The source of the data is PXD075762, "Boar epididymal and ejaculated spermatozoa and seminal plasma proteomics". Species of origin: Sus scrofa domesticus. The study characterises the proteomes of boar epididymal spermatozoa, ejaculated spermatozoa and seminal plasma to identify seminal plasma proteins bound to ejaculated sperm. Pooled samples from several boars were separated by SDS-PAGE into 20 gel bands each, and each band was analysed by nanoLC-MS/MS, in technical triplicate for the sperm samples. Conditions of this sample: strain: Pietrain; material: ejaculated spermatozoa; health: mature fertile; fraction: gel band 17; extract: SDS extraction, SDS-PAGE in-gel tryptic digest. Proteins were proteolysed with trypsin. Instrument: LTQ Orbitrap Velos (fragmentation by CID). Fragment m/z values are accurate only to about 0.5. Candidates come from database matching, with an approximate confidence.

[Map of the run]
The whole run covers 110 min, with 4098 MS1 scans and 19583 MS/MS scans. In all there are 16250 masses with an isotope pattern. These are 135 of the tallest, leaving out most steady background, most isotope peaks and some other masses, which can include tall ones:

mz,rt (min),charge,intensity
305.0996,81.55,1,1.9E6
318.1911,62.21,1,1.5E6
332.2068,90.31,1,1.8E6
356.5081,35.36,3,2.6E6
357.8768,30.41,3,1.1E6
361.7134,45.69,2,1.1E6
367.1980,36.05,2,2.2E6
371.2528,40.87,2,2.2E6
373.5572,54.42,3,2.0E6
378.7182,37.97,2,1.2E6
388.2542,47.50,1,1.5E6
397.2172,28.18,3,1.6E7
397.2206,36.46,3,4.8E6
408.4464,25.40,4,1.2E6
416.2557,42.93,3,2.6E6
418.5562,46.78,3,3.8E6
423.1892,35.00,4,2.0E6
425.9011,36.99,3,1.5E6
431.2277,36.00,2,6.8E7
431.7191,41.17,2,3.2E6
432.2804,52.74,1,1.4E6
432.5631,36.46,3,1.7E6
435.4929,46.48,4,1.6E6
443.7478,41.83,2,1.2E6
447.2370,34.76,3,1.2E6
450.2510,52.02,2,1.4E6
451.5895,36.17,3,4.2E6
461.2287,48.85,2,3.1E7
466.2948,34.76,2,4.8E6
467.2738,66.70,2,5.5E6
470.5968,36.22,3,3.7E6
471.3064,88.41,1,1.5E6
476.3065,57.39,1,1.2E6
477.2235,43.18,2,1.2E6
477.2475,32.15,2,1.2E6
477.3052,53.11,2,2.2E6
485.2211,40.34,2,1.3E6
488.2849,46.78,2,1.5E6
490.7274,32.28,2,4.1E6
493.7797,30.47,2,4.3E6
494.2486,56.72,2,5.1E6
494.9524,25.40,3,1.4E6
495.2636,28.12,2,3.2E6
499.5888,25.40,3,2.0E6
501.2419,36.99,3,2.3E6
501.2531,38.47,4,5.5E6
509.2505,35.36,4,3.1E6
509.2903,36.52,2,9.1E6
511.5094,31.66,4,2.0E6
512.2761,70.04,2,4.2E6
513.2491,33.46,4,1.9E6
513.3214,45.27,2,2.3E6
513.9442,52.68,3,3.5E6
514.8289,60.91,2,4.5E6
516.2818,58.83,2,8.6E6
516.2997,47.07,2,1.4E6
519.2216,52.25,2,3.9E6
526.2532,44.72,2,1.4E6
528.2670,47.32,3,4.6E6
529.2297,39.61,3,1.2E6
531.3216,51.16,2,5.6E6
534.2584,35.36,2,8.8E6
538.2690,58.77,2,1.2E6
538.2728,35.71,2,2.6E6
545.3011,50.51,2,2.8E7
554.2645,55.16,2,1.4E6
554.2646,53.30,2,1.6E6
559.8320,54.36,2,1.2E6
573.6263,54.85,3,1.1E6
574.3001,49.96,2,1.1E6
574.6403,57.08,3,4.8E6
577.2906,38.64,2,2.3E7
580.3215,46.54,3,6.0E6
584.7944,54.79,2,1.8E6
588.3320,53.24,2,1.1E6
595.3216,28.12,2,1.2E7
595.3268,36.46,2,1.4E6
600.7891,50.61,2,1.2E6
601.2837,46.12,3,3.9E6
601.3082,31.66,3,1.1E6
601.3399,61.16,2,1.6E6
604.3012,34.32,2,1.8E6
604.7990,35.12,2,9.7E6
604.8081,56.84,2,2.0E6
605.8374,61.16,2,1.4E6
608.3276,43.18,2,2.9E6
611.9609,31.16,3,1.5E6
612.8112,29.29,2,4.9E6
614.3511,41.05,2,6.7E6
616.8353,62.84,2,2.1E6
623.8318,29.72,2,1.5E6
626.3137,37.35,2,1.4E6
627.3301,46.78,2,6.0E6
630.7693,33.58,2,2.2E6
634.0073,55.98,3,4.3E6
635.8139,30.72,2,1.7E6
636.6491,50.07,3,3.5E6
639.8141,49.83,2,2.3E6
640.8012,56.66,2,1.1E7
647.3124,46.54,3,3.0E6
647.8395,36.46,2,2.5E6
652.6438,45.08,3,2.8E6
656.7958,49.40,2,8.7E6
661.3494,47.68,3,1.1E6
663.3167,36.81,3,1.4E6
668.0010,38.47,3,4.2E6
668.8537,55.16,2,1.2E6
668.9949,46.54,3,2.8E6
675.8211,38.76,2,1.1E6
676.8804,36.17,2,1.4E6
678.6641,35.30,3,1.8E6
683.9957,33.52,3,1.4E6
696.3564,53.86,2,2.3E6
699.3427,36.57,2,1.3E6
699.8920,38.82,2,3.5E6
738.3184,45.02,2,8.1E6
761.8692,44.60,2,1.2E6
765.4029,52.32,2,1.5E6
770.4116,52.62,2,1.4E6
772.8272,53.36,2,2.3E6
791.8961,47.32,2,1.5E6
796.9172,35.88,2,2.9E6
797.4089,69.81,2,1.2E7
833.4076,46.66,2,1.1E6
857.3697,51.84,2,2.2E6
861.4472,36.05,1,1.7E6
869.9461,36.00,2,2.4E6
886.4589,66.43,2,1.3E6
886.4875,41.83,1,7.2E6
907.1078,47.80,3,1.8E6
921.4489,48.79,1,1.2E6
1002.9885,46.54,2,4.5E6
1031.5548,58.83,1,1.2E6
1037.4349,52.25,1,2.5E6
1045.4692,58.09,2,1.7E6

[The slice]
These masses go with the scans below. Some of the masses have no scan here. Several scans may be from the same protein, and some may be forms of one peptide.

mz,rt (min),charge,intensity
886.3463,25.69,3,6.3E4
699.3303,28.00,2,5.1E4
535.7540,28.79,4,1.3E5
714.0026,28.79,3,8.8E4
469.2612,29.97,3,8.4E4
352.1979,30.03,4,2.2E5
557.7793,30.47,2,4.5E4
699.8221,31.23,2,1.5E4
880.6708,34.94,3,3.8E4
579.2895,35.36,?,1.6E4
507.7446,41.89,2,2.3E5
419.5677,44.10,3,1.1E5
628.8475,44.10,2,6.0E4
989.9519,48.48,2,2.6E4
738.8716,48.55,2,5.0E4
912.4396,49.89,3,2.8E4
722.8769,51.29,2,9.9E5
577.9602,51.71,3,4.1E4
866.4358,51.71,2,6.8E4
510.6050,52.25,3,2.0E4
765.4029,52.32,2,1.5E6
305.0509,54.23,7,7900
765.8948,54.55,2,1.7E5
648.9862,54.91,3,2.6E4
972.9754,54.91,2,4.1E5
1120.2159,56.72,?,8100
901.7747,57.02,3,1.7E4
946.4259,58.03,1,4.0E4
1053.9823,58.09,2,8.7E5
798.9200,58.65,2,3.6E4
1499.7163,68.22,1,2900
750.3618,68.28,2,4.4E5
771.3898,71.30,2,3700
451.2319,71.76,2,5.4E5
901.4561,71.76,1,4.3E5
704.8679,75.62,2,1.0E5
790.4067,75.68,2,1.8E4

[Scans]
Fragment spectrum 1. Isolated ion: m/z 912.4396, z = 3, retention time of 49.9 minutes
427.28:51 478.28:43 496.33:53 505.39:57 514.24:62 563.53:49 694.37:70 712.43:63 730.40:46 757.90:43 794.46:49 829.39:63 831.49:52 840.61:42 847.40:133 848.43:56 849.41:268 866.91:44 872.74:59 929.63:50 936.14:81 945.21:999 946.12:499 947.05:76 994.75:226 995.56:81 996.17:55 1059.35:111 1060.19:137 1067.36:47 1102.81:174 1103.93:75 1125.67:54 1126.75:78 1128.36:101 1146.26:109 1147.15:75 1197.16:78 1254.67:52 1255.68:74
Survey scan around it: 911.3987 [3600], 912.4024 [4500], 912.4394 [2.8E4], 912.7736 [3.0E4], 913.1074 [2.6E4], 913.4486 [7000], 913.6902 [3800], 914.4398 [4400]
Ranked matches:
* EVDTSSEVP(+15.99)ITTM(+15.99)TSPVSSHITATGR (30%)
* EVDTSSEVPITTM(+15.99)TSP(+15.99)VSSHITATGR (5%)
* something unlisted (65%)
From: Acrosin-binding protein (ACRBP, Q29016), if the peptide is right
Fragment annotation for the first candidate:
b4-18: 427.28
y5: 505.39
b5-18: 514.24
y11(2+): 563.53
b8-18: 829.39
b8: 847.40
b8+i: 848.43
y9: 929.63
y18-18(2+): 936.14
y18(2+): 945.21
y19(2+): 994.75
y20(2+) or b20(2+): 1059.35
y21(2+): 1102.81
y11: 1125.67
y22(2+): 1146.26

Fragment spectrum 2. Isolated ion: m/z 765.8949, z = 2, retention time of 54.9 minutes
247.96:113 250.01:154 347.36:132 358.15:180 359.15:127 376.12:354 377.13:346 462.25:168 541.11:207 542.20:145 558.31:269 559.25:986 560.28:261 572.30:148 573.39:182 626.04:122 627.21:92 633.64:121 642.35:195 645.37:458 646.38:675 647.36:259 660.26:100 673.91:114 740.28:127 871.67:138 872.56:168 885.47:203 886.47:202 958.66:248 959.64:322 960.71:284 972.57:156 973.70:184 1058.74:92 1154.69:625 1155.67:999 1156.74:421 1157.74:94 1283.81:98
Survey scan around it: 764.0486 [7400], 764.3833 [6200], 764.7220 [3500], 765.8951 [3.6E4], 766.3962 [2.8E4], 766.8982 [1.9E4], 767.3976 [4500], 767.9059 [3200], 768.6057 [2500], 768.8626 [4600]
Ranked matches:
* C(+57.02)SQPVSILSPN(+0.98)SLK (90%)
From: Acrosin-binding protein (ACRBP, Q29016)
Fragment annotation:
b2: 247.96
y3: 347.36
b3-18: 358.15
b3: 376.12
y4: 462.25
y5: 559.25
y5+i: 560.28
b5: 572.30
b6-17 or y12(2+): 642.35
y6: 646.38
y6+i: 647.36
y8: 872.56
b8: 885.47
y9: 959.64
b9: 972.57
y10: 1058.74
y11: 1155.67
y11+i: 1156.74
y12: 1283.81

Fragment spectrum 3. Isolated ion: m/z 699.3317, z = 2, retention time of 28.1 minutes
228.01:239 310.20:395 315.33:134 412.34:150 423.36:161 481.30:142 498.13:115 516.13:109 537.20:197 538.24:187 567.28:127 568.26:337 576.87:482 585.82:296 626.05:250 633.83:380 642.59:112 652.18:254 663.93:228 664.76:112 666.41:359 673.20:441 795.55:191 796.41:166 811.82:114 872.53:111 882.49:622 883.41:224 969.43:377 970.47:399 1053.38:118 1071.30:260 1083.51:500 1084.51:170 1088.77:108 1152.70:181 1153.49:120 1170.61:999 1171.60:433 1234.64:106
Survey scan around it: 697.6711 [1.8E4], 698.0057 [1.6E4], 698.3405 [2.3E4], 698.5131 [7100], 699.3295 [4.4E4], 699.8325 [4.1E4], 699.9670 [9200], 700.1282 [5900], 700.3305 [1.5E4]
Ranked matches:
* LNSNSSEENLYK (99%)
From: Testis expressed 43 (SPMIP10, A0A8D1APA3)
Fragment annotation:
b2: 228.01
y2: 310.20
b3: 315.33
b4-17: 412.34
y3: 423.36
b5-18: 498.13
b5: 516.13
y4: 537.20
y10(2+): 585.82
y11-18(2+): 633.83
y5: 666.41
y6: 795.55
y7: 882.49
y7+i: 883.41
y8: 969.43
y9: 1083.51
y9+i: 1084.51
y10: 1170.61
y10+i: 1171.60
b11-17: 1234.64

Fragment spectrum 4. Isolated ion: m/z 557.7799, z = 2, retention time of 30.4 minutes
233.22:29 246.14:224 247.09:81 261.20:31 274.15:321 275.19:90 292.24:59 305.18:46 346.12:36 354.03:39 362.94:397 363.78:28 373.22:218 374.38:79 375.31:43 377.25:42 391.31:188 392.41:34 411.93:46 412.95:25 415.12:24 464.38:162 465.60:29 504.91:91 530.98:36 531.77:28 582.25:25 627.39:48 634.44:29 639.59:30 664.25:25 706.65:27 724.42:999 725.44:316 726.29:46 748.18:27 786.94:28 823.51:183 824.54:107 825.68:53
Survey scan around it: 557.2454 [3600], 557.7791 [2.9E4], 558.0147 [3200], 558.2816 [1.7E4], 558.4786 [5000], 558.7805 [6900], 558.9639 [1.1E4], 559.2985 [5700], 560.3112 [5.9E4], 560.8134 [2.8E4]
Ranked matches:
* QYVPYSTTR (99%)
From: NADH dehydrogenase [ubiquinone] 1 alpha subcomplex subunit 12 (NDUFA12, A0A4X1SJF2)
Fragment annotation:
b2-18: 274.15
b2: 292.24
y6(2+): 362.94
b3-18: 373.22
y3: 377.25
b3: 391.31
b3+i: 392.41
y4: 464.38
y5: 627.39
b5-17: 634.44
y6: 724.42
y6+i: 725.44
y7: 823.51
y7+i: 824.54

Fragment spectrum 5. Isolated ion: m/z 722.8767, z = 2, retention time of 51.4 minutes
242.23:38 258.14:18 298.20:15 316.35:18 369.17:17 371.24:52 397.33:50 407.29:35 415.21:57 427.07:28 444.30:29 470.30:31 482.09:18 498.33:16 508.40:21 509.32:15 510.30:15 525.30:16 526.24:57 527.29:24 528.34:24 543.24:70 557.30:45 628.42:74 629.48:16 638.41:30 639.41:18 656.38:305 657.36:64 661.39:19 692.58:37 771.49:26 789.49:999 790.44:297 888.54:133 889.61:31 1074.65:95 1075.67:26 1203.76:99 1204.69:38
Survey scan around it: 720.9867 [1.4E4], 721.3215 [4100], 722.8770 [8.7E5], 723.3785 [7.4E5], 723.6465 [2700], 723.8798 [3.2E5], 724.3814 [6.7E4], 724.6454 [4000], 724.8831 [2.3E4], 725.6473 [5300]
Ranked matches:
* IQEWVPPSTPYK (99%)
From: NADH dehydrogenase [ubiquinone] 1 alpha subcomplex subunit 12 (NDUFA12, A0A4X1SJF2)
Fragment annotation:
b2: 242.23
b3: 371.24
y3: 407.29
y4: 508.40
b4: 557.30
a5: 628.42
b5-18: 638.41
b5: 656.38
b5+i: 657.36
y7-18: 771.49
y7: 789.49
y7+i: 790.44
y8: 888.54
y8+i: 889.61
y9: 1074.65
y9+i: 1075.67
y10: 1203.76
y10+i: 1204.69

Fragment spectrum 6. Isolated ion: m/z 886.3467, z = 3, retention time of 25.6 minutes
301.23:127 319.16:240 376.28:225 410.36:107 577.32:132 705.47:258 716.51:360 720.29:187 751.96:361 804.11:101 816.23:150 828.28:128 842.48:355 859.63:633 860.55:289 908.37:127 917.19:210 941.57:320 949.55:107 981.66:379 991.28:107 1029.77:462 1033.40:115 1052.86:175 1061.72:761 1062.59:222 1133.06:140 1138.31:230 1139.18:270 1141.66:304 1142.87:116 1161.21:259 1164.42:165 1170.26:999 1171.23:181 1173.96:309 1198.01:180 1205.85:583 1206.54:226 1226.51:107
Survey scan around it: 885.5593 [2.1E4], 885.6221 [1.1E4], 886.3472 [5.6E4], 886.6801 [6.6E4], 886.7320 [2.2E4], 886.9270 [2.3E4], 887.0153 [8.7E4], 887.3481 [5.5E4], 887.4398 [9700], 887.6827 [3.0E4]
Ranked matches:
* C(+57.02)SAGC(+57.02)C(+57.02)EDSQASM(+15.99)QQVHQC(+57.02)IER (99%)
From: Protein FAM136A (A0A8D1UHR6)
Fragment annotation:
b3-18: 301.23
b3: 319.16
b4: 376.28
y4: 577.32
y5: 705.47
y11(2+): 716.51
y12(2+): 751.96
y20(3+): 804.11
y13(2+): 816.23
y6: 842.48
y14(2+): 859.63
y15(2+): 917.19
y7: 941.57
y16(2+): 981.66
y17(2+): 1061.72
y18(2+): 1141.66
y19-18(2+): 1161.21
y19(2+): 1170.26
y20(2+): 1205.85
b11: 1226.51

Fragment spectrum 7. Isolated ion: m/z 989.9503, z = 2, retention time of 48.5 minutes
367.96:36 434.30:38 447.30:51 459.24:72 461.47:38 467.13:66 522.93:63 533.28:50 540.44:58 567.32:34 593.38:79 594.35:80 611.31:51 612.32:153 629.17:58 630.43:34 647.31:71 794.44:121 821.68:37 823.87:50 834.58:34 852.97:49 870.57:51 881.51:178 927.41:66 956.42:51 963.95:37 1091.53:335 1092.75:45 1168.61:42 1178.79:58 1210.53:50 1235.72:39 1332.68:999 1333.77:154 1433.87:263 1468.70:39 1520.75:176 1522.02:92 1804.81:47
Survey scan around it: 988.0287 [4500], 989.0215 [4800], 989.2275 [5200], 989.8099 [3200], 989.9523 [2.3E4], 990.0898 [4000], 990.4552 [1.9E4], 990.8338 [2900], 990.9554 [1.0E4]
Ranked matches:
* DANSASTPGSPLSPTEYER (99%)
From: Acrosin-binding protein (ACRBP, Q29016)
Fragment annotation:
b5: 459.24
y3: 467.13
b7-18: 629.17
b7-17: 630.43
b7: 647.31
y6: 794.44
y7: 881.51
y9: 1091.53
b13-17: 1168.61
y11: 1235.72
y12: 1332.68
y12+i: 1333.77
y13: 1433.87
y14: 1520.75
b18: 1804.81

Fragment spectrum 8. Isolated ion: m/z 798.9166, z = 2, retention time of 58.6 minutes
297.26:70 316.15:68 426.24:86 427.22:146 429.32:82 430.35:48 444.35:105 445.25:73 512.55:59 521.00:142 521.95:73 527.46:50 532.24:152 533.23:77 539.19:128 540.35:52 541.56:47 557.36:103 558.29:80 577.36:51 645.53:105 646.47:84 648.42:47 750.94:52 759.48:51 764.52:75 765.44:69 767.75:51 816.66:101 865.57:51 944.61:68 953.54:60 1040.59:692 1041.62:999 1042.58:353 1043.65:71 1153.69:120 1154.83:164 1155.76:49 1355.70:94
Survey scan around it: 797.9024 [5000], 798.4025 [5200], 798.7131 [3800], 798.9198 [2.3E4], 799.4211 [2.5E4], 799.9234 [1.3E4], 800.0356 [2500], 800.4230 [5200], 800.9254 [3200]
Ranked matches:
* QDAELPQGLLSQAAR (90%)
From: Cystatin LXN-type domain-containing protein (A0A8D1V2U2)
Fragment annotation:
b3-18: 297.26
b4-18: 426.24
b4-17 or y4-18: 427.22
b4: 444.35
y10(2+): 521.00
y5: 532.24
b5-18: 539.19
b5: 557.36
y11(2+): 577.36
y6: 645.53
b7-18: 764.52
y10: 1040.59
y11: 1153.69

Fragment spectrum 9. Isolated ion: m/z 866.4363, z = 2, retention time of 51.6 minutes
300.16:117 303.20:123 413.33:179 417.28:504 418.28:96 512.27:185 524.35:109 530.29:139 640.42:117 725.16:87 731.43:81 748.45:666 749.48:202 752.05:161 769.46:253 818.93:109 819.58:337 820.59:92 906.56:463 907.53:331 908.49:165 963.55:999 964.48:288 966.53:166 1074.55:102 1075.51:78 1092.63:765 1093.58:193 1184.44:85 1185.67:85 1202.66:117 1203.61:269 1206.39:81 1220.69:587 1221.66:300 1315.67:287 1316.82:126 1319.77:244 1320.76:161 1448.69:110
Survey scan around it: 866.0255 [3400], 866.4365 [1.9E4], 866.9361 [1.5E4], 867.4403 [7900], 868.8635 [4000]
Ranked matches:
* VLAEVQEGSAW(+31.99)INQR (90%)
From: Cystatin LXN-type domain-containing protein (A0A8D1V2U2)
Fragment annotation:
y2: 303.20
b4: 413.33
y3: 417.28
y3+i: 418.28
b5: 512.27
y4: 530.29
b6: 640.42
y12(2+): 725.16
y5-17: 731.43
y5: 748.45
y5+i: 749.48
b7: 769.46
y6: 819.58
y6+i: 820.59
y7: 906.56
y7+i: 907.53
y8: 963.55
y8+i: 964.48
b10-18: 966.53
y9-18: 1074.55
y9: 1092.63
y9+i: 1093.58
b11-17: 1185.67
b11: 1202.66
y10-17: 1203.61
y10: 1220.69
y10+i: 1221.66
b12: 1315.67
b12+i: 1316.82
y11: 1319.77
y11+i: 1320.76
y12: 1448.69

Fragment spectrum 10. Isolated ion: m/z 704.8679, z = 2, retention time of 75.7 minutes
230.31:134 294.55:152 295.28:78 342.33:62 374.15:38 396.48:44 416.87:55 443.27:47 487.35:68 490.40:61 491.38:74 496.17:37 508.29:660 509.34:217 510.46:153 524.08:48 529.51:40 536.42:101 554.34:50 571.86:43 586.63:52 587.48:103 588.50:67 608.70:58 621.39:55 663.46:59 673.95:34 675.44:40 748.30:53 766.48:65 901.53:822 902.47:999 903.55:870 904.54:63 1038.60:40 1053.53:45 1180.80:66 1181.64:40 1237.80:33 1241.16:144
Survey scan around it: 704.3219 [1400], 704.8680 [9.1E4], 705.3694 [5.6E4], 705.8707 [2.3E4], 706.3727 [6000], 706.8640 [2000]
Ranked matches:
* ITPPVPC(+57.02)GPFIGPG (45%)
* something unlisted (55%)
From: Acrosin (ACR, P08001), if the peptide is right
Fragment annotation:
y3: 230.31
b3-17: 295.28
b5-17: 491.38
b5: 508.29
b5+i: 509.34
y6 or b6-18: 587.48
y9: 901.53
a10: 1038.60

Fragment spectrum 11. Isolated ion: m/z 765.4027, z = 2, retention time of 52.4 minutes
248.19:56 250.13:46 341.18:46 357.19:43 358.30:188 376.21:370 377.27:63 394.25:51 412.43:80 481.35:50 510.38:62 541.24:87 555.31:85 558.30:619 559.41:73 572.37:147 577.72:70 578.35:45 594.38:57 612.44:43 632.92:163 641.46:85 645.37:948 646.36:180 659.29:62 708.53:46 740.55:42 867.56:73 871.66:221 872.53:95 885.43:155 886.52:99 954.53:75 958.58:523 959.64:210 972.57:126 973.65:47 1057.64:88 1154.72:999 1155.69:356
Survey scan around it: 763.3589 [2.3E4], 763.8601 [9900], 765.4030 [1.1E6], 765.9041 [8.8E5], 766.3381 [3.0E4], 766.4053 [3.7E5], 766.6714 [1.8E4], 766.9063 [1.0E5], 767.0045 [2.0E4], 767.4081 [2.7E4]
Relative to scan 2, the neutral mass is about 0.98 Da lighter. The peaks in common include that scan's b2, b3, b5, b8 and b9.
Ranked matches:
* C(+57.02)SQPVSILSPNSLK (99%)
From: Acrosin-binding protein (ACRBP, Q29016)
Fragment annotation:
b2: 248.19
b3: 376.21
b3+i: 377.27
y5-17: 541.24
b5-17: 555.31
y5: 558.30
y5+i: 559.41
b5: 572.37
y12-18(2+): 632.92
y6: 645.37
y6+i: 646.36
b6: 659.29
y7-18: 740.55
b8-18: 867.56
y8: 871.66
y8+i: 872.53
b8: 885.43
b8+i: 886.52
b9-18: 954.53
y9: 958.58
y9+i: 959.64
b9: 972.57
b9+i: 973.65
y10: 1057.64
y11: 1154.72
y11+i: 1155.69

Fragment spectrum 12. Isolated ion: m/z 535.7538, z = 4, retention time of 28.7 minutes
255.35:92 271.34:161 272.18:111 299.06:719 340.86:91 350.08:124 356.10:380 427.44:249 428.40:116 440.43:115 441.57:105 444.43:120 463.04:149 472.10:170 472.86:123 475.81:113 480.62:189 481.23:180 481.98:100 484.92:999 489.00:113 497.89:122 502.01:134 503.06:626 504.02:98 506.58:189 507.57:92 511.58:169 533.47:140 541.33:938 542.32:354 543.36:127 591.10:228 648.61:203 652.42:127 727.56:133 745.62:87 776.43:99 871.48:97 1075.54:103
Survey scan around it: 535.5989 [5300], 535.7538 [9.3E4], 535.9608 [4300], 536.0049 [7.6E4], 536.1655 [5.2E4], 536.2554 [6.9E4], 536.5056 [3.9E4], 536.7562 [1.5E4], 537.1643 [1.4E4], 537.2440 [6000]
Ranked matches:
* WLHC(+57.02)M(+15.99)TDDPPTTKPPTAR (98%)
From: NADH dehydrogenase [ubiquinone] 1 alpha subcomplex subunit 12 (NDUFA12, A0A4X1SJF2)
Fragment annotation:
y5(2+): 271.34
b4(2+): 299.06
y10(3+): 356.10
y4: 444.43
b7(2+): 480.62
y9(2+): 484.92
y10(2+): 533.47
y5: 541.33
y5+i: 542.32
y11(2+): 591.10
y12(2+): 648.61
y6-17 or y17(3+): 652.42
b12-18(2+): 727.56
y8: 871.48
b8: 1075.54

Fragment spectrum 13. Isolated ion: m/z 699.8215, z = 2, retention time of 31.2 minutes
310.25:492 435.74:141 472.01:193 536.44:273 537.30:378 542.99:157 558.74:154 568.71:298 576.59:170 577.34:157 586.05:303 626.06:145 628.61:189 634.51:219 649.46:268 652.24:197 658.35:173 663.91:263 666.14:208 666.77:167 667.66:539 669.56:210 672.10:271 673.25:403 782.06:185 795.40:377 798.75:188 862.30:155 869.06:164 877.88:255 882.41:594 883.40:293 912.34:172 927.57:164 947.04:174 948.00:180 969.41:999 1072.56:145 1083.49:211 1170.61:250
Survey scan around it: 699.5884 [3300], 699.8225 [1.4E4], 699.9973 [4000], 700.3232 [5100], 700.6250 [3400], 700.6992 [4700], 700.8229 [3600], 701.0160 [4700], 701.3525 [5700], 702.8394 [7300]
Relative to scan 3, the neutral mass is about 0.98 Da heavier. The peaks in common include that scan's y2, y4, y6, y7, y8, y9, y10 and y10(2+).
Ranked matches:
* LN(+0.98)SNSSEENLYK (95%)
From: Testis expressed 43 (SPMIP10, A0A8D1APA3)
Fragment annotation:
y2: 310.25
y4: 537.30
y10(2+): 586.05
y6: 795.40
b8: 862.30
y7: 882.41
y7+i: 883.40
y8: 969.41
y9: 1083.49
y10: 1170.61

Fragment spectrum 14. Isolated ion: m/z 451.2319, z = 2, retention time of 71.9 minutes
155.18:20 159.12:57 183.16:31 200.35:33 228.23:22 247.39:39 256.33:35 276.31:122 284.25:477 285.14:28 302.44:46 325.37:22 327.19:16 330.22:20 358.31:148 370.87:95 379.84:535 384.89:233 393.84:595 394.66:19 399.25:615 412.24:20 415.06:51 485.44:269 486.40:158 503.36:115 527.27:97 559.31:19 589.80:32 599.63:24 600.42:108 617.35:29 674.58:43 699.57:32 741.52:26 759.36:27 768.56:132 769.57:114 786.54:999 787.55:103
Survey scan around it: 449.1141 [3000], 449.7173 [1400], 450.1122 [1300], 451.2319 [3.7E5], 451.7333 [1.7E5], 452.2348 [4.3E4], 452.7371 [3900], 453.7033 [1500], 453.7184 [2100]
Ranked matches:
* QVFQPWP (99%)
From: Acrosin-binding protein (ACRBP, Q29016)
Fragment annotation:
imm(W): 159.12
a2: 200.35
b2: 228.23
y2-18: 284.25
y2: 302.44
b3-17: 358.31
y3: 399.25
b4-18: 485.44
b4: 503.36
y4: 527.27
b5: 600.42
y5: 674.58
b6-18: 768.56
b6: 786.54
b6+i: 787.55

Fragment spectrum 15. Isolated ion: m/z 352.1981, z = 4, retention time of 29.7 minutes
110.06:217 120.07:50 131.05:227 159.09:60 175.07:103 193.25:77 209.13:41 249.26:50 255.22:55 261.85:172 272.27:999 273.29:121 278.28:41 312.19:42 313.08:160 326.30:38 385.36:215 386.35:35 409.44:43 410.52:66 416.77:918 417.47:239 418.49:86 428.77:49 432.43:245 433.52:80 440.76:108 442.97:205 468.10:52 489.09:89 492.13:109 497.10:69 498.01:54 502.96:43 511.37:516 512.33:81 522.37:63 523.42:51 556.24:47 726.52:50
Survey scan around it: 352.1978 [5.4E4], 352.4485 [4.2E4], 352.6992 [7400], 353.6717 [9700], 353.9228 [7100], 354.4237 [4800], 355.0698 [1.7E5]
Ranked matches:
* SAHKFEAIHLPR (99%)
From: Testis expressed 43 (SPMIP10, A0A8D1APA3)
Fragment annotation:
imm(H): 110.06
imm(F): 120.07
a2: 131.05
b2: 159.09
y1: 175.07
y3(2+): 193.25
y2-17: 255.22
y4(2+): 261.85
y2: 272.27
y3: 385.36
y10(3+): 416.77
b8(2+): 442.97
y8(2+): 492.13
b9(2+): 511.37
y4: 522.37

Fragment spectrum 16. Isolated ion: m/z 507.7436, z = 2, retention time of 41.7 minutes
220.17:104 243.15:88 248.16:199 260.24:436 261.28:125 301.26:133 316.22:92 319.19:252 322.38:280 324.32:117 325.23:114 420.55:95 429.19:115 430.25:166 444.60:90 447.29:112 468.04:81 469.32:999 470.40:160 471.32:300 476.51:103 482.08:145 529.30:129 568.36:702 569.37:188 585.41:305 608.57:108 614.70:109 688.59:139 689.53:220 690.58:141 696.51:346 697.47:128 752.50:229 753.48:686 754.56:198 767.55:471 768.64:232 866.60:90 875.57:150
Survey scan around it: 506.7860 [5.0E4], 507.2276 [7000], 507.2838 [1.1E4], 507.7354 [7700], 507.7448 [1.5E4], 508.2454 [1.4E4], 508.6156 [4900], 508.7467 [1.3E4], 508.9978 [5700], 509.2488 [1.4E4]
Ranked matches:
* C(+57.02)SAQVFFR (99%)
From: Cystatin LXN-type domain-containing protein (A0A8D1V2U2)
Fragment annotation:
a2: 220.17
b2: 248.16
b3-18: 301.26
b3: 319.19
y2: 322.38
b4-18: 429.19
b4-17: 430.25
b4: 447.29
y3: 469.32
y3+i: 470.40
b5-17: 529.30
y4: 568.36
y4+i: 569.37
y5: 696.51
y5+i: 697.47
y6: 767.55
y6+i: 768.64

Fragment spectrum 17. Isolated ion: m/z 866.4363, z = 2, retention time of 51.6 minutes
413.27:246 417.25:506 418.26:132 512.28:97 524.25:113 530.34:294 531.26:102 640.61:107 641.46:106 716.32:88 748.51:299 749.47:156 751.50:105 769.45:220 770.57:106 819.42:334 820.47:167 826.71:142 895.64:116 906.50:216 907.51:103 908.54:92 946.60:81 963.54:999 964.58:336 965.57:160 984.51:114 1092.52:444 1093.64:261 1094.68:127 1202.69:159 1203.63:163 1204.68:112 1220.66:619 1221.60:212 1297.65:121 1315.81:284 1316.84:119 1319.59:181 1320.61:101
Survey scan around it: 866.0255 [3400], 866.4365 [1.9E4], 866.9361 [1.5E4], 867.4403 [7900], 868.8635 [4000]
Same precursor as scan 9 and at about the same time. Shared peaks include scan 9's y4, y5, y6, y7, y8, y9, y10 and y11.
Ranked matches:
* VLAEVQEGSAW(+31.99)INQR (90%)
From: Cystatin LXN-type domain-containing protein (A0A8D1V2U2)
Fragment annotation:
b4: 413.27
y3: 417.25
y3+i: 418.26
b5: 512.28
y4: 530.34
y4+i: 531.26
y5: 748.51
y5+i: 749.47
b7-18 or y13-18(2+): 751.50
b7: 769.45
b7+i: 770.57
y6: 819.42
y6+i: 820.47
y7: 906.50
y7+i: 907.51
y8: 963.54
y8+i: 964.58
b10: 984.51
y9: 1092.52
y9+i: 1093.64
b11: 1202.69
y10-17: 1203.63
y10-17+i: 1204.68
y10: 1220.66
y10+i: 1221.60
b12-18: 1297.65
b12: 1315.81
b12+i: 1316.84
y11: 1319.59
y11+i: 1320.61

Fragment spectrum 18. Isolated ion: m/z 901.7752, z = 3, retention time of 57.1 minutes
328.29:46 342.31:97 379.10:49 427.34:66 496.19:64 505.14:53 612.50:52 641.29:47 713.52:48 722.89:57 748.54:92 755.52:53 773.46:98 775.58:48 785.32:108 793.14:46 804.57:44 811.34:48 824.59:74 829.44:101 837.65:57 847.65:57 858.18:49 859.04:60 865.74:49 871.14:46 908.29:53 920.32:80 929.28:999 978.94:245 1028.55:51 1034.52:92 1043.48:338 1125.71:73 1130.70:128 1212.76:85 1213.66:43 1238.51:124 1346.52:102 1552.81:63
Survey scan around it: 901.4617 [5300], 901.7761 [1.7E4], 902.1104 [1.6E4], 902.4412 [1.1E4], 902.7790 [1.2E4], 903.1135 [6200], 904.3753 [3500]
Ranked matches:
* EVDTSSEVPITTMTSPVSSHITATGR (90%)
From: Acrosin-binding protein (ACRBP, Q29016)
Fragment annotation:
b4-18: 427.34
y14(2+): 722.89
b7: 748.54
y7: 755.52
y15(2+): 773.46
b8-18 or b16-18(2+): 829.44
b8: 847.65
y25(3+): 859.04
y18-18(2+): 920.32
y18(2+): 929.28
y19(2+): 978.94
y10: 1028.55
y20(2+) or b20(2+): 1043.48
y11: 1125.71
y12: 1212.76
y12+i: 1213.66
y24(2+): 1238.51

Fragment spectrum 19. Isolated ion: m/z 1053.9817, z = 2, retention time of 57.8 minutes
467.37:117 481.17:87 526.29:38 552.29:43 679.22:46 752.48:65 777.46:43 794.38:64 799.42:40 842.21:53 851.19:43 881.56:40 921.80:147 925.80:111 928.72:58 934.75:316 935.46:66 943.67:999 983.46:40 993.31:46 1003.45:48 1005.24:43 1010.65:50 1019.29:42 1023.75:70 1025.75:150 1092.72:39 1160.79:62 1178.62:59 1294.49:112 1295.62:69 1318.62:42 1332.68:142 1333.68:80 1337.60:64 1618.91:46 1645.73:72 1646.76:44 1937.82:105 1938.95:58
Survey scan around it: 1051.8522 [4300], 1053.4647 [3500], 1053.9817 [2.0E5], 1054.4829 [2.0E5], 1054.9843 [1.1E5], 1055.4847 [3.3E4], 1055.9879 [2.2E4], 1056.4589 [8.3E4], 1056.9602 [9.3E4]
Compared with scan 7, the neutral mass is about 128.06 Da heavier. Shared peaks include scan 7's y3, y6, y7 and y12.
Ranked matches:
* QDANSASTPGSPLSPTEYER (90%)
From: Acrosin-binding protein (ACRBP, Q29016)
Fragment annotation:
y3: 467.37
y5-18: 679.22
y6-17: 777.46
y6: 794.38
y7: 881.56
y10-18: 1160.79
y10: 1178.62
y12: 1332.68
y12+i: 1333.68

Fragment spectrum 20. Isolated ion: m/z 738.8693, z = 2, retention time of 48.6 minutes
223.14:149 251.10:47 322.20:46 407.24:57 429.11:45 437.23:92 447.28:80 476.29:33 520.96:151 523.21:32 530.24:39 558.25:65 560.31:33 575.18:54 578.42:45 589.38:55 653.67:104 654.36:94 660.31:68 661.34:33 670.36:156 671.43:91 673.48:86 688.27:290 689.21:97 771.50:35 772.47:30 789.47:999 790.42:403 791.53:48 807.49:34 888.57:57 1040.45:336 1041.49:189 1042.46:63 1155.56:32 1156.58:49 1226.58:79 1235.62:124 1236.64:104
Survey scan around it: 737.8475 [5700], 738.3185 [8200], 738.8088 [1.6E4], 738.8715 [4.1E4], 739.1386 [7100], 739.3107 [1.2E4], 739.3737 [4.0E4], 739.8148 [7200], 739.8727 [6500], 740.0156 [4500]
Ranked matches:
* IQEW(+31.99)VPPSTPYK (40%)
* something unlisted (60%)
From: NADH dehydrogenase [ubiquinone] 1 alpha subcomplex subunit 12 (NDUFA12, A0A4X1SJF2), if the peptide is right
Fragment annotation:
y3: 407.24
y5-17: 578.42
b4: 589.38
a5: 660.31
b5-18: 670.36
y11-18(2+): 673.48
b5: 688.27
b5+i: 689.21
y7-18: 771.50
y7: 789.47
y7+i: 790.42
y8: 888.57
y10: 1235.62
y10+i: 1236.64

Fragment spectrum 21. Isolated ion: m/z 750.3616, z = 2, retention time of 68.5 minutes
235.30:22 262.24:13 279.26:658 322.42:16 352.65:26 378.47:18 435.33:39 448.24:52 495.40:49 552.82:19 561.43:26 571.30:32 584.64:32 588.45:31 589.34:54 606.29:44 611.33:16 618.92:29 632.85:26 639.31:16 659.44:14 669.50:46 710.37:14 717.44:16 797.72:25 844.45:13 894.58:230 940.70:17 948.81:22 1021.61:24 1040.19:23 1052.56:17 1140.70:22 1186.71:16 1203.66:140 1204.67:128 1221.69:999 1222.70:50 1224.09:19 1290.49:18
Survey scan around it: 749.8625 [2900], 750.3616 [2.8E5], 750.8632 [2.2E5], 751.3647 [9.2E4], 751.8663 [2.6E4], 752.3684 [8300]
Ranked matches:
* FNVSGTPQQYVPY (99%)
From: NADH dehydrogenase [ubiquinone] 1 alpha subcomplex subunit 12 (NDUFA12, A0A4X1SJF2)
Fragment annotation:
y2: 279.26
b4: 448.24
b6-18: 588.45
b6-17: 589.34
b6: 606.29
y5: 669.50
y6: 797.72
y7: 894.58
b11-18: 1203.66
b11: 1221.69
b11+i: 1222.70

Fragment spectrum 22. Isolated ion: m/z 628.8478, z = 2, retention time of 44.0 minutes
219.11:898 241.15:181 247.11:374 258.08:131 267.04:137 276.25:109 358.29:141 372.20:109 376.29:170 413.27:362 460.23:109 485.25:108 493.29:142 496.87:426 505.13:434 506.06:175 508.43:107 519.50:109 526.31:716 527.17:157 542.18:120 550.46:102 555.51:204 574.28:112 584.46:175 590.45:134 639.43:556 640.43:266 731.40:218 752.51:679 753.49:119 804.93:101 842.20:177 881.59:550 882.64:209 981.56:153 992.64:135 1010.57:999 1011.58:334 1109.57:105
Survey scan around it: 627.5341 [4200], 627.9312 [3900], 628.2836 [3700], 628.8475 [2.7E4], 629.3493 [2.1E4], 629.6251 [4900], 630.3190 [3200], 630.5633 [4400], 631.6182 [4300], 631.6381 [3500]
Ranked matches:
* FVEEIIIHEK (99%)
From: Acrosin (ACR, P08001)
Fragment annotation:
a2: 219.11
b2: 247.11
y2-18: 258.08
y2: 276.25
b3-18: 358.29
b3: 376.29
y3: 413.27
b4: 505.13
b4+i: 506.06
y4: 526.31
y4+i: 527.17
y9(2+): 555.51
y5: 639.43
y5+i: 640.43
b6: 731.40
y6: 752.51
y6+i: 753.49
y7: 881.59
y7+i: 882.64
b8: 981.56
y8-18: 992.64
y8: 1010.57
y8+i: 1011.58
y9: 1109.57

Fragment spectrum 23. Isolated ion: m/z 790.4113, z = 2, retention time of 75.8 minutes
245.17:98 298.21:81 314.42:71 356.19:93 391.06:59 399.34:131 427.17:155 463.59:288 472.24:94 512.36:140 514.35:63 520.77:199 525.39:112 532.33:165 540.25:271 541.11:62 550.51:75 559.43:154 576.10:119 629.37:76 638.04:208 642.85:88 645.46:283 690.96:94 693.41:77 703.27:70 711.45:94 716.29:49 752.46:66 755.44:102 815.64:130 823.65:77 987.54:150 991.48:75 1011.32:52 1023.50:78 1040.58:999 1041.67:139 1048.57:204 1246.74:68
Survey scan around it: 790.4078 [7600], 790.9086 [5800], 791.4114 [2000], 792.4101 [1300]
Compared with scan 8, this peptide measures about 17.01 Da lighter. Recurring here: that scan's y5, y6, y10 and y10(2+). Moved by the same mass: scan 8's b4 to 427.17, b5 to 540.25.
Ranked matches:
* (-17.03)-QDAELPQGLLSQAAR (90%)
From: Cystatin LXN-type domain-containing protein (A0A8D1V2U2)
Fragment annotation:
b3: 298.21
y8-18(2+) or a4: 399.34
b4: 427.17
y9(2+): 472.24
y5-18: 514.35
y10(2+): 520.77
y5: 532.33
b5: 540.25
b5+i: 541.11
y6: 645.46
y8: 815.64
y10-17: 1023.50
y10: 1040.58
y10+i: 1041.67
b10: 1048.57
b12-17: 1246.74

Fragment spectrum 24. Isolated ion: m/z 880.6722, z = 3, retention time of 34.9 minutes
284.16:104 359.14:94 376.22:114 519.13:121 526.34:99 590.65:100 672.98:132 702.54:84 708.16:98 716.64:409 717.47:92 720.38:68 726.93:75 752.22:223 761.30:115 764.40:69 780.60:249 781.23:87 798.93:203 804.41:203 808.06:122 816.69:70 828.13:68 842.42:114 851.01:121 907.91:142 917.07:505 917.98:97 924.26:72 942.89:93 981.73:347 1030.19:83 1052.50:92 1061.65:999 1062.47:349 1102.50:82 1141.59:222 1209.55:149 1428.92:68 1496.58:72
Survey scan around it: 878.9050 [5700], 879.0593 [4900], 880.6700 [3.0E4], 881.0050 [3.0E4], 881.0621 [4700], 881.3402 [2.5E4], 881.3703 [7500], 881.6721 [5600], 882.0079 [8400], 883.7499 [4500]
Ranked matches:
* C(+39.99)SAGC(+57.02)C(+57.02)EDSQASM(+15.99)QQVHQC(+57.02)IER (35%)
* something unlisted (65%)
From: Protein FAM136A (A0A8D1UHR6), if the peptide is right
Fragment annotation:
b3-18: 284.16
b4: 359.14
b5: 519.13
y10(2+): 672.98
y11(2+): 716.64
y12(2+): 752.22
y18(3+): 761.30
y19(3+): 780.60
y6: 842.42
y15-18(2+): 907.91
y15(2+): 917.07
y16(2+): 981.73
y8-17 or y17-18(2+): 1052.50
y17(2+): 1061.65
y18(2+): 1141.59

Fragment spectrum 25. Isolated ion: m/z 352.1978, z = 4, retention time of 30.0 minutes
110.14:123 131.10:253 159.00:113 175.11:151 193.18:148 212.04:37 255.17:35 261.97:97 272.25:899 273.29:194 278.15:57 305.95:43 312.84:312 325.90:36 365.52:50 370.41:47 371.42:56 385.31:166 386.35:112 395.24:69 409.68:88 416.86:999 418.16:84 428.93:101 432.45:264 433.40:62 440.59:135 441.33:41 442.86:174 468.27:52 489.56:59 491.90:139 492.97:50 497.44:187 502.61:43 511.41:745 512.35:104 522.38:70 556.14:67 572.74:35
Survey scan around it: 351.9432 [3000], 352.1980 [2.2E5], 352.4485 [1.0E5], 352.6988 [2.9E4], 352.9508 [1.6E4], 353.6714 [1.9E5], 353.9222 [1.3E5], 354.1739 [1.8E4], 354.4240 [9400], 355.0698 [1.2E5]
The same precursor as scan 15 and at about the same time. Recurring here: that scan's y1, y2, y3, y3(2+), y4, y4(2+), y8(2+) and y10(3+).
Ranked matches:
* SAHKFEAIHLPR (99%)
From: Testis expressed 43 (SPMIP10, A0A8D1APA3)
Fragment annotation:
imm(H): 110.14
a2: 131.10
b2: 159.00
y1: 175.11
y3(2+): 193.18
y2-17: 255.17
y4(2+): 261.97
y2: 272.25
b3-18: 278.15
y3: 385.31
y10(3+): 416.86
y7(2+): 418.16
y11(3+): 440.59
b8(2+): 442.86
y8(2+): 491.90
b9(2+): 511.41
y4: 522.38

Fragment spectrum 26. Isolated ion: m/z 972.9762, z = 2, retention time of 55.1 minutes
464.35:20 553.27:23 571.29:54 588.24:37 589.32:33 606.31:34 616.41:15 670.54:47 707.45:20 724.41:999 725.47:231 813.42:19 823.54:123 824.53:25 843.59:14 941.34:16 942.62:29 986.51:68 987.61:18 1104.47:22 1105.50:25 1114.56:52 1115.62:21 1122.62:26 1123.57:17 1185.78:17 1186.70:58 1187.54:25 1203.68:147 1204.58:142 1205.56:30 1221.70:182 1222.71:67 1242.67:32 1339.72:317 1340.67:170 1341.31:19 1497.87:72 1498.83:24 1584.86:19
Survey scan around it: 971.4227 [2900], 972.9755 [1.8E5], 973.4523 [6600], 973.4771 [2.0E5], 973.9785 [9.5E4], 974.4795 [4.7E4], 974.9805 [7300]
Against scan 21, the neutral mass is about 445.23 Da heavier. Recurring here: scan 21's b6 and b11. Shifted by that mass: scan 21's y2 to 724.41 (y6 here), y5 to 1114.56 (y9 here), y6 to 1242.67 (y10 here), y7 to 1339.72 (y11 here).
Ranked matches:
* FNVSGTPQQYVPYSTTR (99%)
From: NADH dehydrogenase [ubiquinone] 1 alpha subcomplex subunit 12 (NDUFA12, A0A4X1SJF2)
Fragment annotation:
y4: 464.35
b6-18: 588.24
b6: 606.31
y11(2+): 670.54
y6: 724.41
y6+i: 725.47
b8-18: 813.42
y7: 823.54
y7+i: 824.53
b9-17: 942.62
y8: 986.51
y8+i: 987.61
b10-18: 1104.47
b10-17: 1105.50
y9: 1114.56
y9+i: 1115.62
b10: 1122.62
b10+i: 1123.57
b11-18: 1203.68
b11: 1221.70
b11+i: 1222.71
y10: 1242.67
y11: 1339.72
y11+i: 1340.67
y13: 1497.87
y13+i: 1498.83
y14: 1584.86

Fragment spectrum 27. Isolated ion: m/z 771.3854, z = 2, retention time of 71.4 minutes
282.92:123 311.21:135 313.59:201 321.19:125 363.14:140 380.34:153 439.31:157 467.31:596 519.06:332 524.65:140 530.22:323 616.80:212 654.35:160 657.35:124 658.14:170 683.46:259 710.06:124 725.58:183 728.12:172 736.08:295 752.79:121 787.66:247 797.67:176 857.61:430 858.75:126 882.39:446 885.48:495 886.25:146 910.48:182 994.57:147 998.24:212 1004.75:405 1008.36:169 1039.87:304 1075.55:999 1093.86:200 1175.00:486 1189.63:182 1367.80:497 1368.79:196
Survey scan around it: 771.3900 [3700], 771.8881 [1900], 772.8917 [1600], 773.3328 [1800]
Ranked matches:
* (-17.03)-QGAAGVAM(+15.99)AELQQLR (90%)
From: Protein FAM136A (A0A8D1UHR6)
Fragment annotation:
b4: 311.21
a6: 439.31
b6: 467.31
y11(2+): 616.80
y5 or a8: 657.35
y7: 857.61
y7+i: 858.75
b10: 885.48
y8: 1004.75
y9: 1075.55
y10: 1175.00
b14: 1367.80
b14+i: 1368.79

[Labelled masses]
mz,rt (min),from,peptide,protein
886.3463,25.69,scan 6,C(+57.02)SAGC(+57.02)C(+57.02)EDSQASM(+15.99)QQVHQC(+57.02)IER,Protein FAM136A (A0A8D1UHR6)
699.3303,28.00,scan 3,LNSNSSEENLYK,SPMIP10
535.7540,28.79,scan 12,WLHC(+57.02)M(+15.99)TDDPPTTKPPTAR,NDUFA12
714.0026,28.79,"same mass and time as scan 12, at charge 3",WLHC(+57.02)M(+15.99)TDDPPTTKPPTAR,NDUFA12
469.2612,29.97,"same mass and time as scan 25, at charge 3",SAHKFEAIHLPR,SPMIP10
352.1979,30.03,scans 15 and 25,SAHKFEAIHLPR,SPMIP10
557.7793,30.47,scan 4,QYVPYSTTR,NDUFA12
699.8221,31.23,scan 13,LN(+0.98)SNSSEENLYK,SPMIP10
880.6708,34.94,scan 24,C(+39.99)SAGC(+57.02)C(+57.02)EDSQASM(+15.99)QQVHQC(+57.02)IER (only a guess),"Protein FAM136A (A0A8D1UHR6), if the peptide is right"
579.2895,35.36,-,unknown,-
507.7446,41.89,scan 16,C(+57.02)SAQVFFR,Cystatin LXN-type domain-containing protein (A0A8D1V2U2)
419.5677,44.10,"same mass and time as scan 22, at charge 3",FVEEIIIHEK,ACR
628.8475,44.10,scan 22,FVEEIIIHEK,ACR
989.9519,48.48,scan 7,DANSASTPGSPLSPTEYER,ACRBP
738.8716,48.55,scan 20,IQEW(+31.99)VPPSTPYK (only a guess),"NDUFA12, if the peptide is right"
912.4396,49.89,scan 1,EVDTSSEVP(+15.99)ITTM(+15.99)TSPVSSHITATGR (only a guess),"ACRBP, if the peptide is right"
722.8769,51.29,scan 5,IQEWVPPSTPYK,NDUFA12
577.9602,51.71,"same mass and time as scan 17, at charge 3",VLAEVQEGSAW(+31.99)INQR,Cystatin LXN-type domain-containing protein (A0A8D1V2U2)
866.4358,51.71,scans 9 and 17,VLAEVQEGSAW(+31.99)INQR,Cystatin LXN-type domain-containing protein (A0A8D1V2U2)
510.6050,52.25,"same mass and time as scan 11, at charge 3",C(+57.02)SQPVSILSPNSLK,ACRBP
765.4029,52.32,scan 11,C(+57.02)SQPVSILSPNSLK,ACRBP
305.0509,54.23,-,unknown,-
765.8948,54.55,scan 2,C(+57.02)SQPVSILSPN(+0.98)SLK,ACRBP
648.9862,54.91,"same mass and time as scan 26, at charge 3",FNVSGTPQQYVPYSTTR,NDUFA12
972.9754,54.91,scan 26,FNVSGTPQQYVPYSTTR,NDUFA12
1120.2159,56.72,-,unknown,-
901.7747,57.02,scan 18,EVDTSSEVPITTMTSPVSSHITATGR,ACRBP
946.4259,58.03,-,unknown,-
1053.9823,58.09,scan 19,QDANSASTPGSPLSPTEYER,ACRBP
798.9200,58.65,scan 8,QDAELPQGLLSQAAR,Cystatin LXN-type domain-containing protein (A0A8D1V2U2)
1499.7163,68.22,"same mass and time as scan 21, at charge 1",FNVSGTPQQYVPY,NDUFA12
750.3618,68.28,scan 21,FNVSGTPQQYVPY,NDUFA12
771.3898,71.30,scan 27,(-17.03)-QGAAGVAM(+15.99)AELQQLR,Protein FAM136A (A0A8D1UHR6)
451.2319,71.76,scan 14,QVFQPWP,ACRBP
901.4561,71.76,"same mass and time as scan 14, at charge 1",QVFQPWP,ACRBP
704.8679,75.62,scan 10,ITPPVPC(+57.02)GPFIGPG (only a guess),"ACR, if the peptide is right"
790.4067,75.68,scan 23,(-17.03)-QDAELPQGLLSQAAR,Cystatin LXN-type domain-containing protein (A0A8D1V2U2)

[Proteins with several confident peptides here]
- Scans 2, 7, 11, 14, 18 and 19: 5 peptides of Acrosin-binding protein (ACRBP, Q29016). These scans cover residues 26-45 and 123-169 of its 539 residues. Scan 1 may belong here too.
- Scans 3, 13, 15 and 25: 2 peptides of Testis expressed 43 (SPMIP10, A0A8D1APA3). These scans cover residues 23-46 of its 143 residues.
- Scans 4, 5, 12, 21 and 26: 5 peptides of NADH dehydrogenase [ubiquinone] 1 alpha subcomplex subunit 12 (NDUFA12, A0A4X1SJF2). These scans cover residues 89-106, 115-131 and 134-145 of its 145 residues. Scan 20 may belong here too.
- Scans 6 and 27: 2 peptides of Protein FAM136A (A0A8D1UHR6). These scans cover residues 7-21 and 48-69 of its 182 residues. Scan 24 may belong here too.
- Scans 8, 9, 16, 17 and 23: 3 peptides of Cystatin LXN-type domain-containing protein (A0A8D1V2U2). These scans cover residues 51-65, 83-97 and 123-130 of its 331 residues.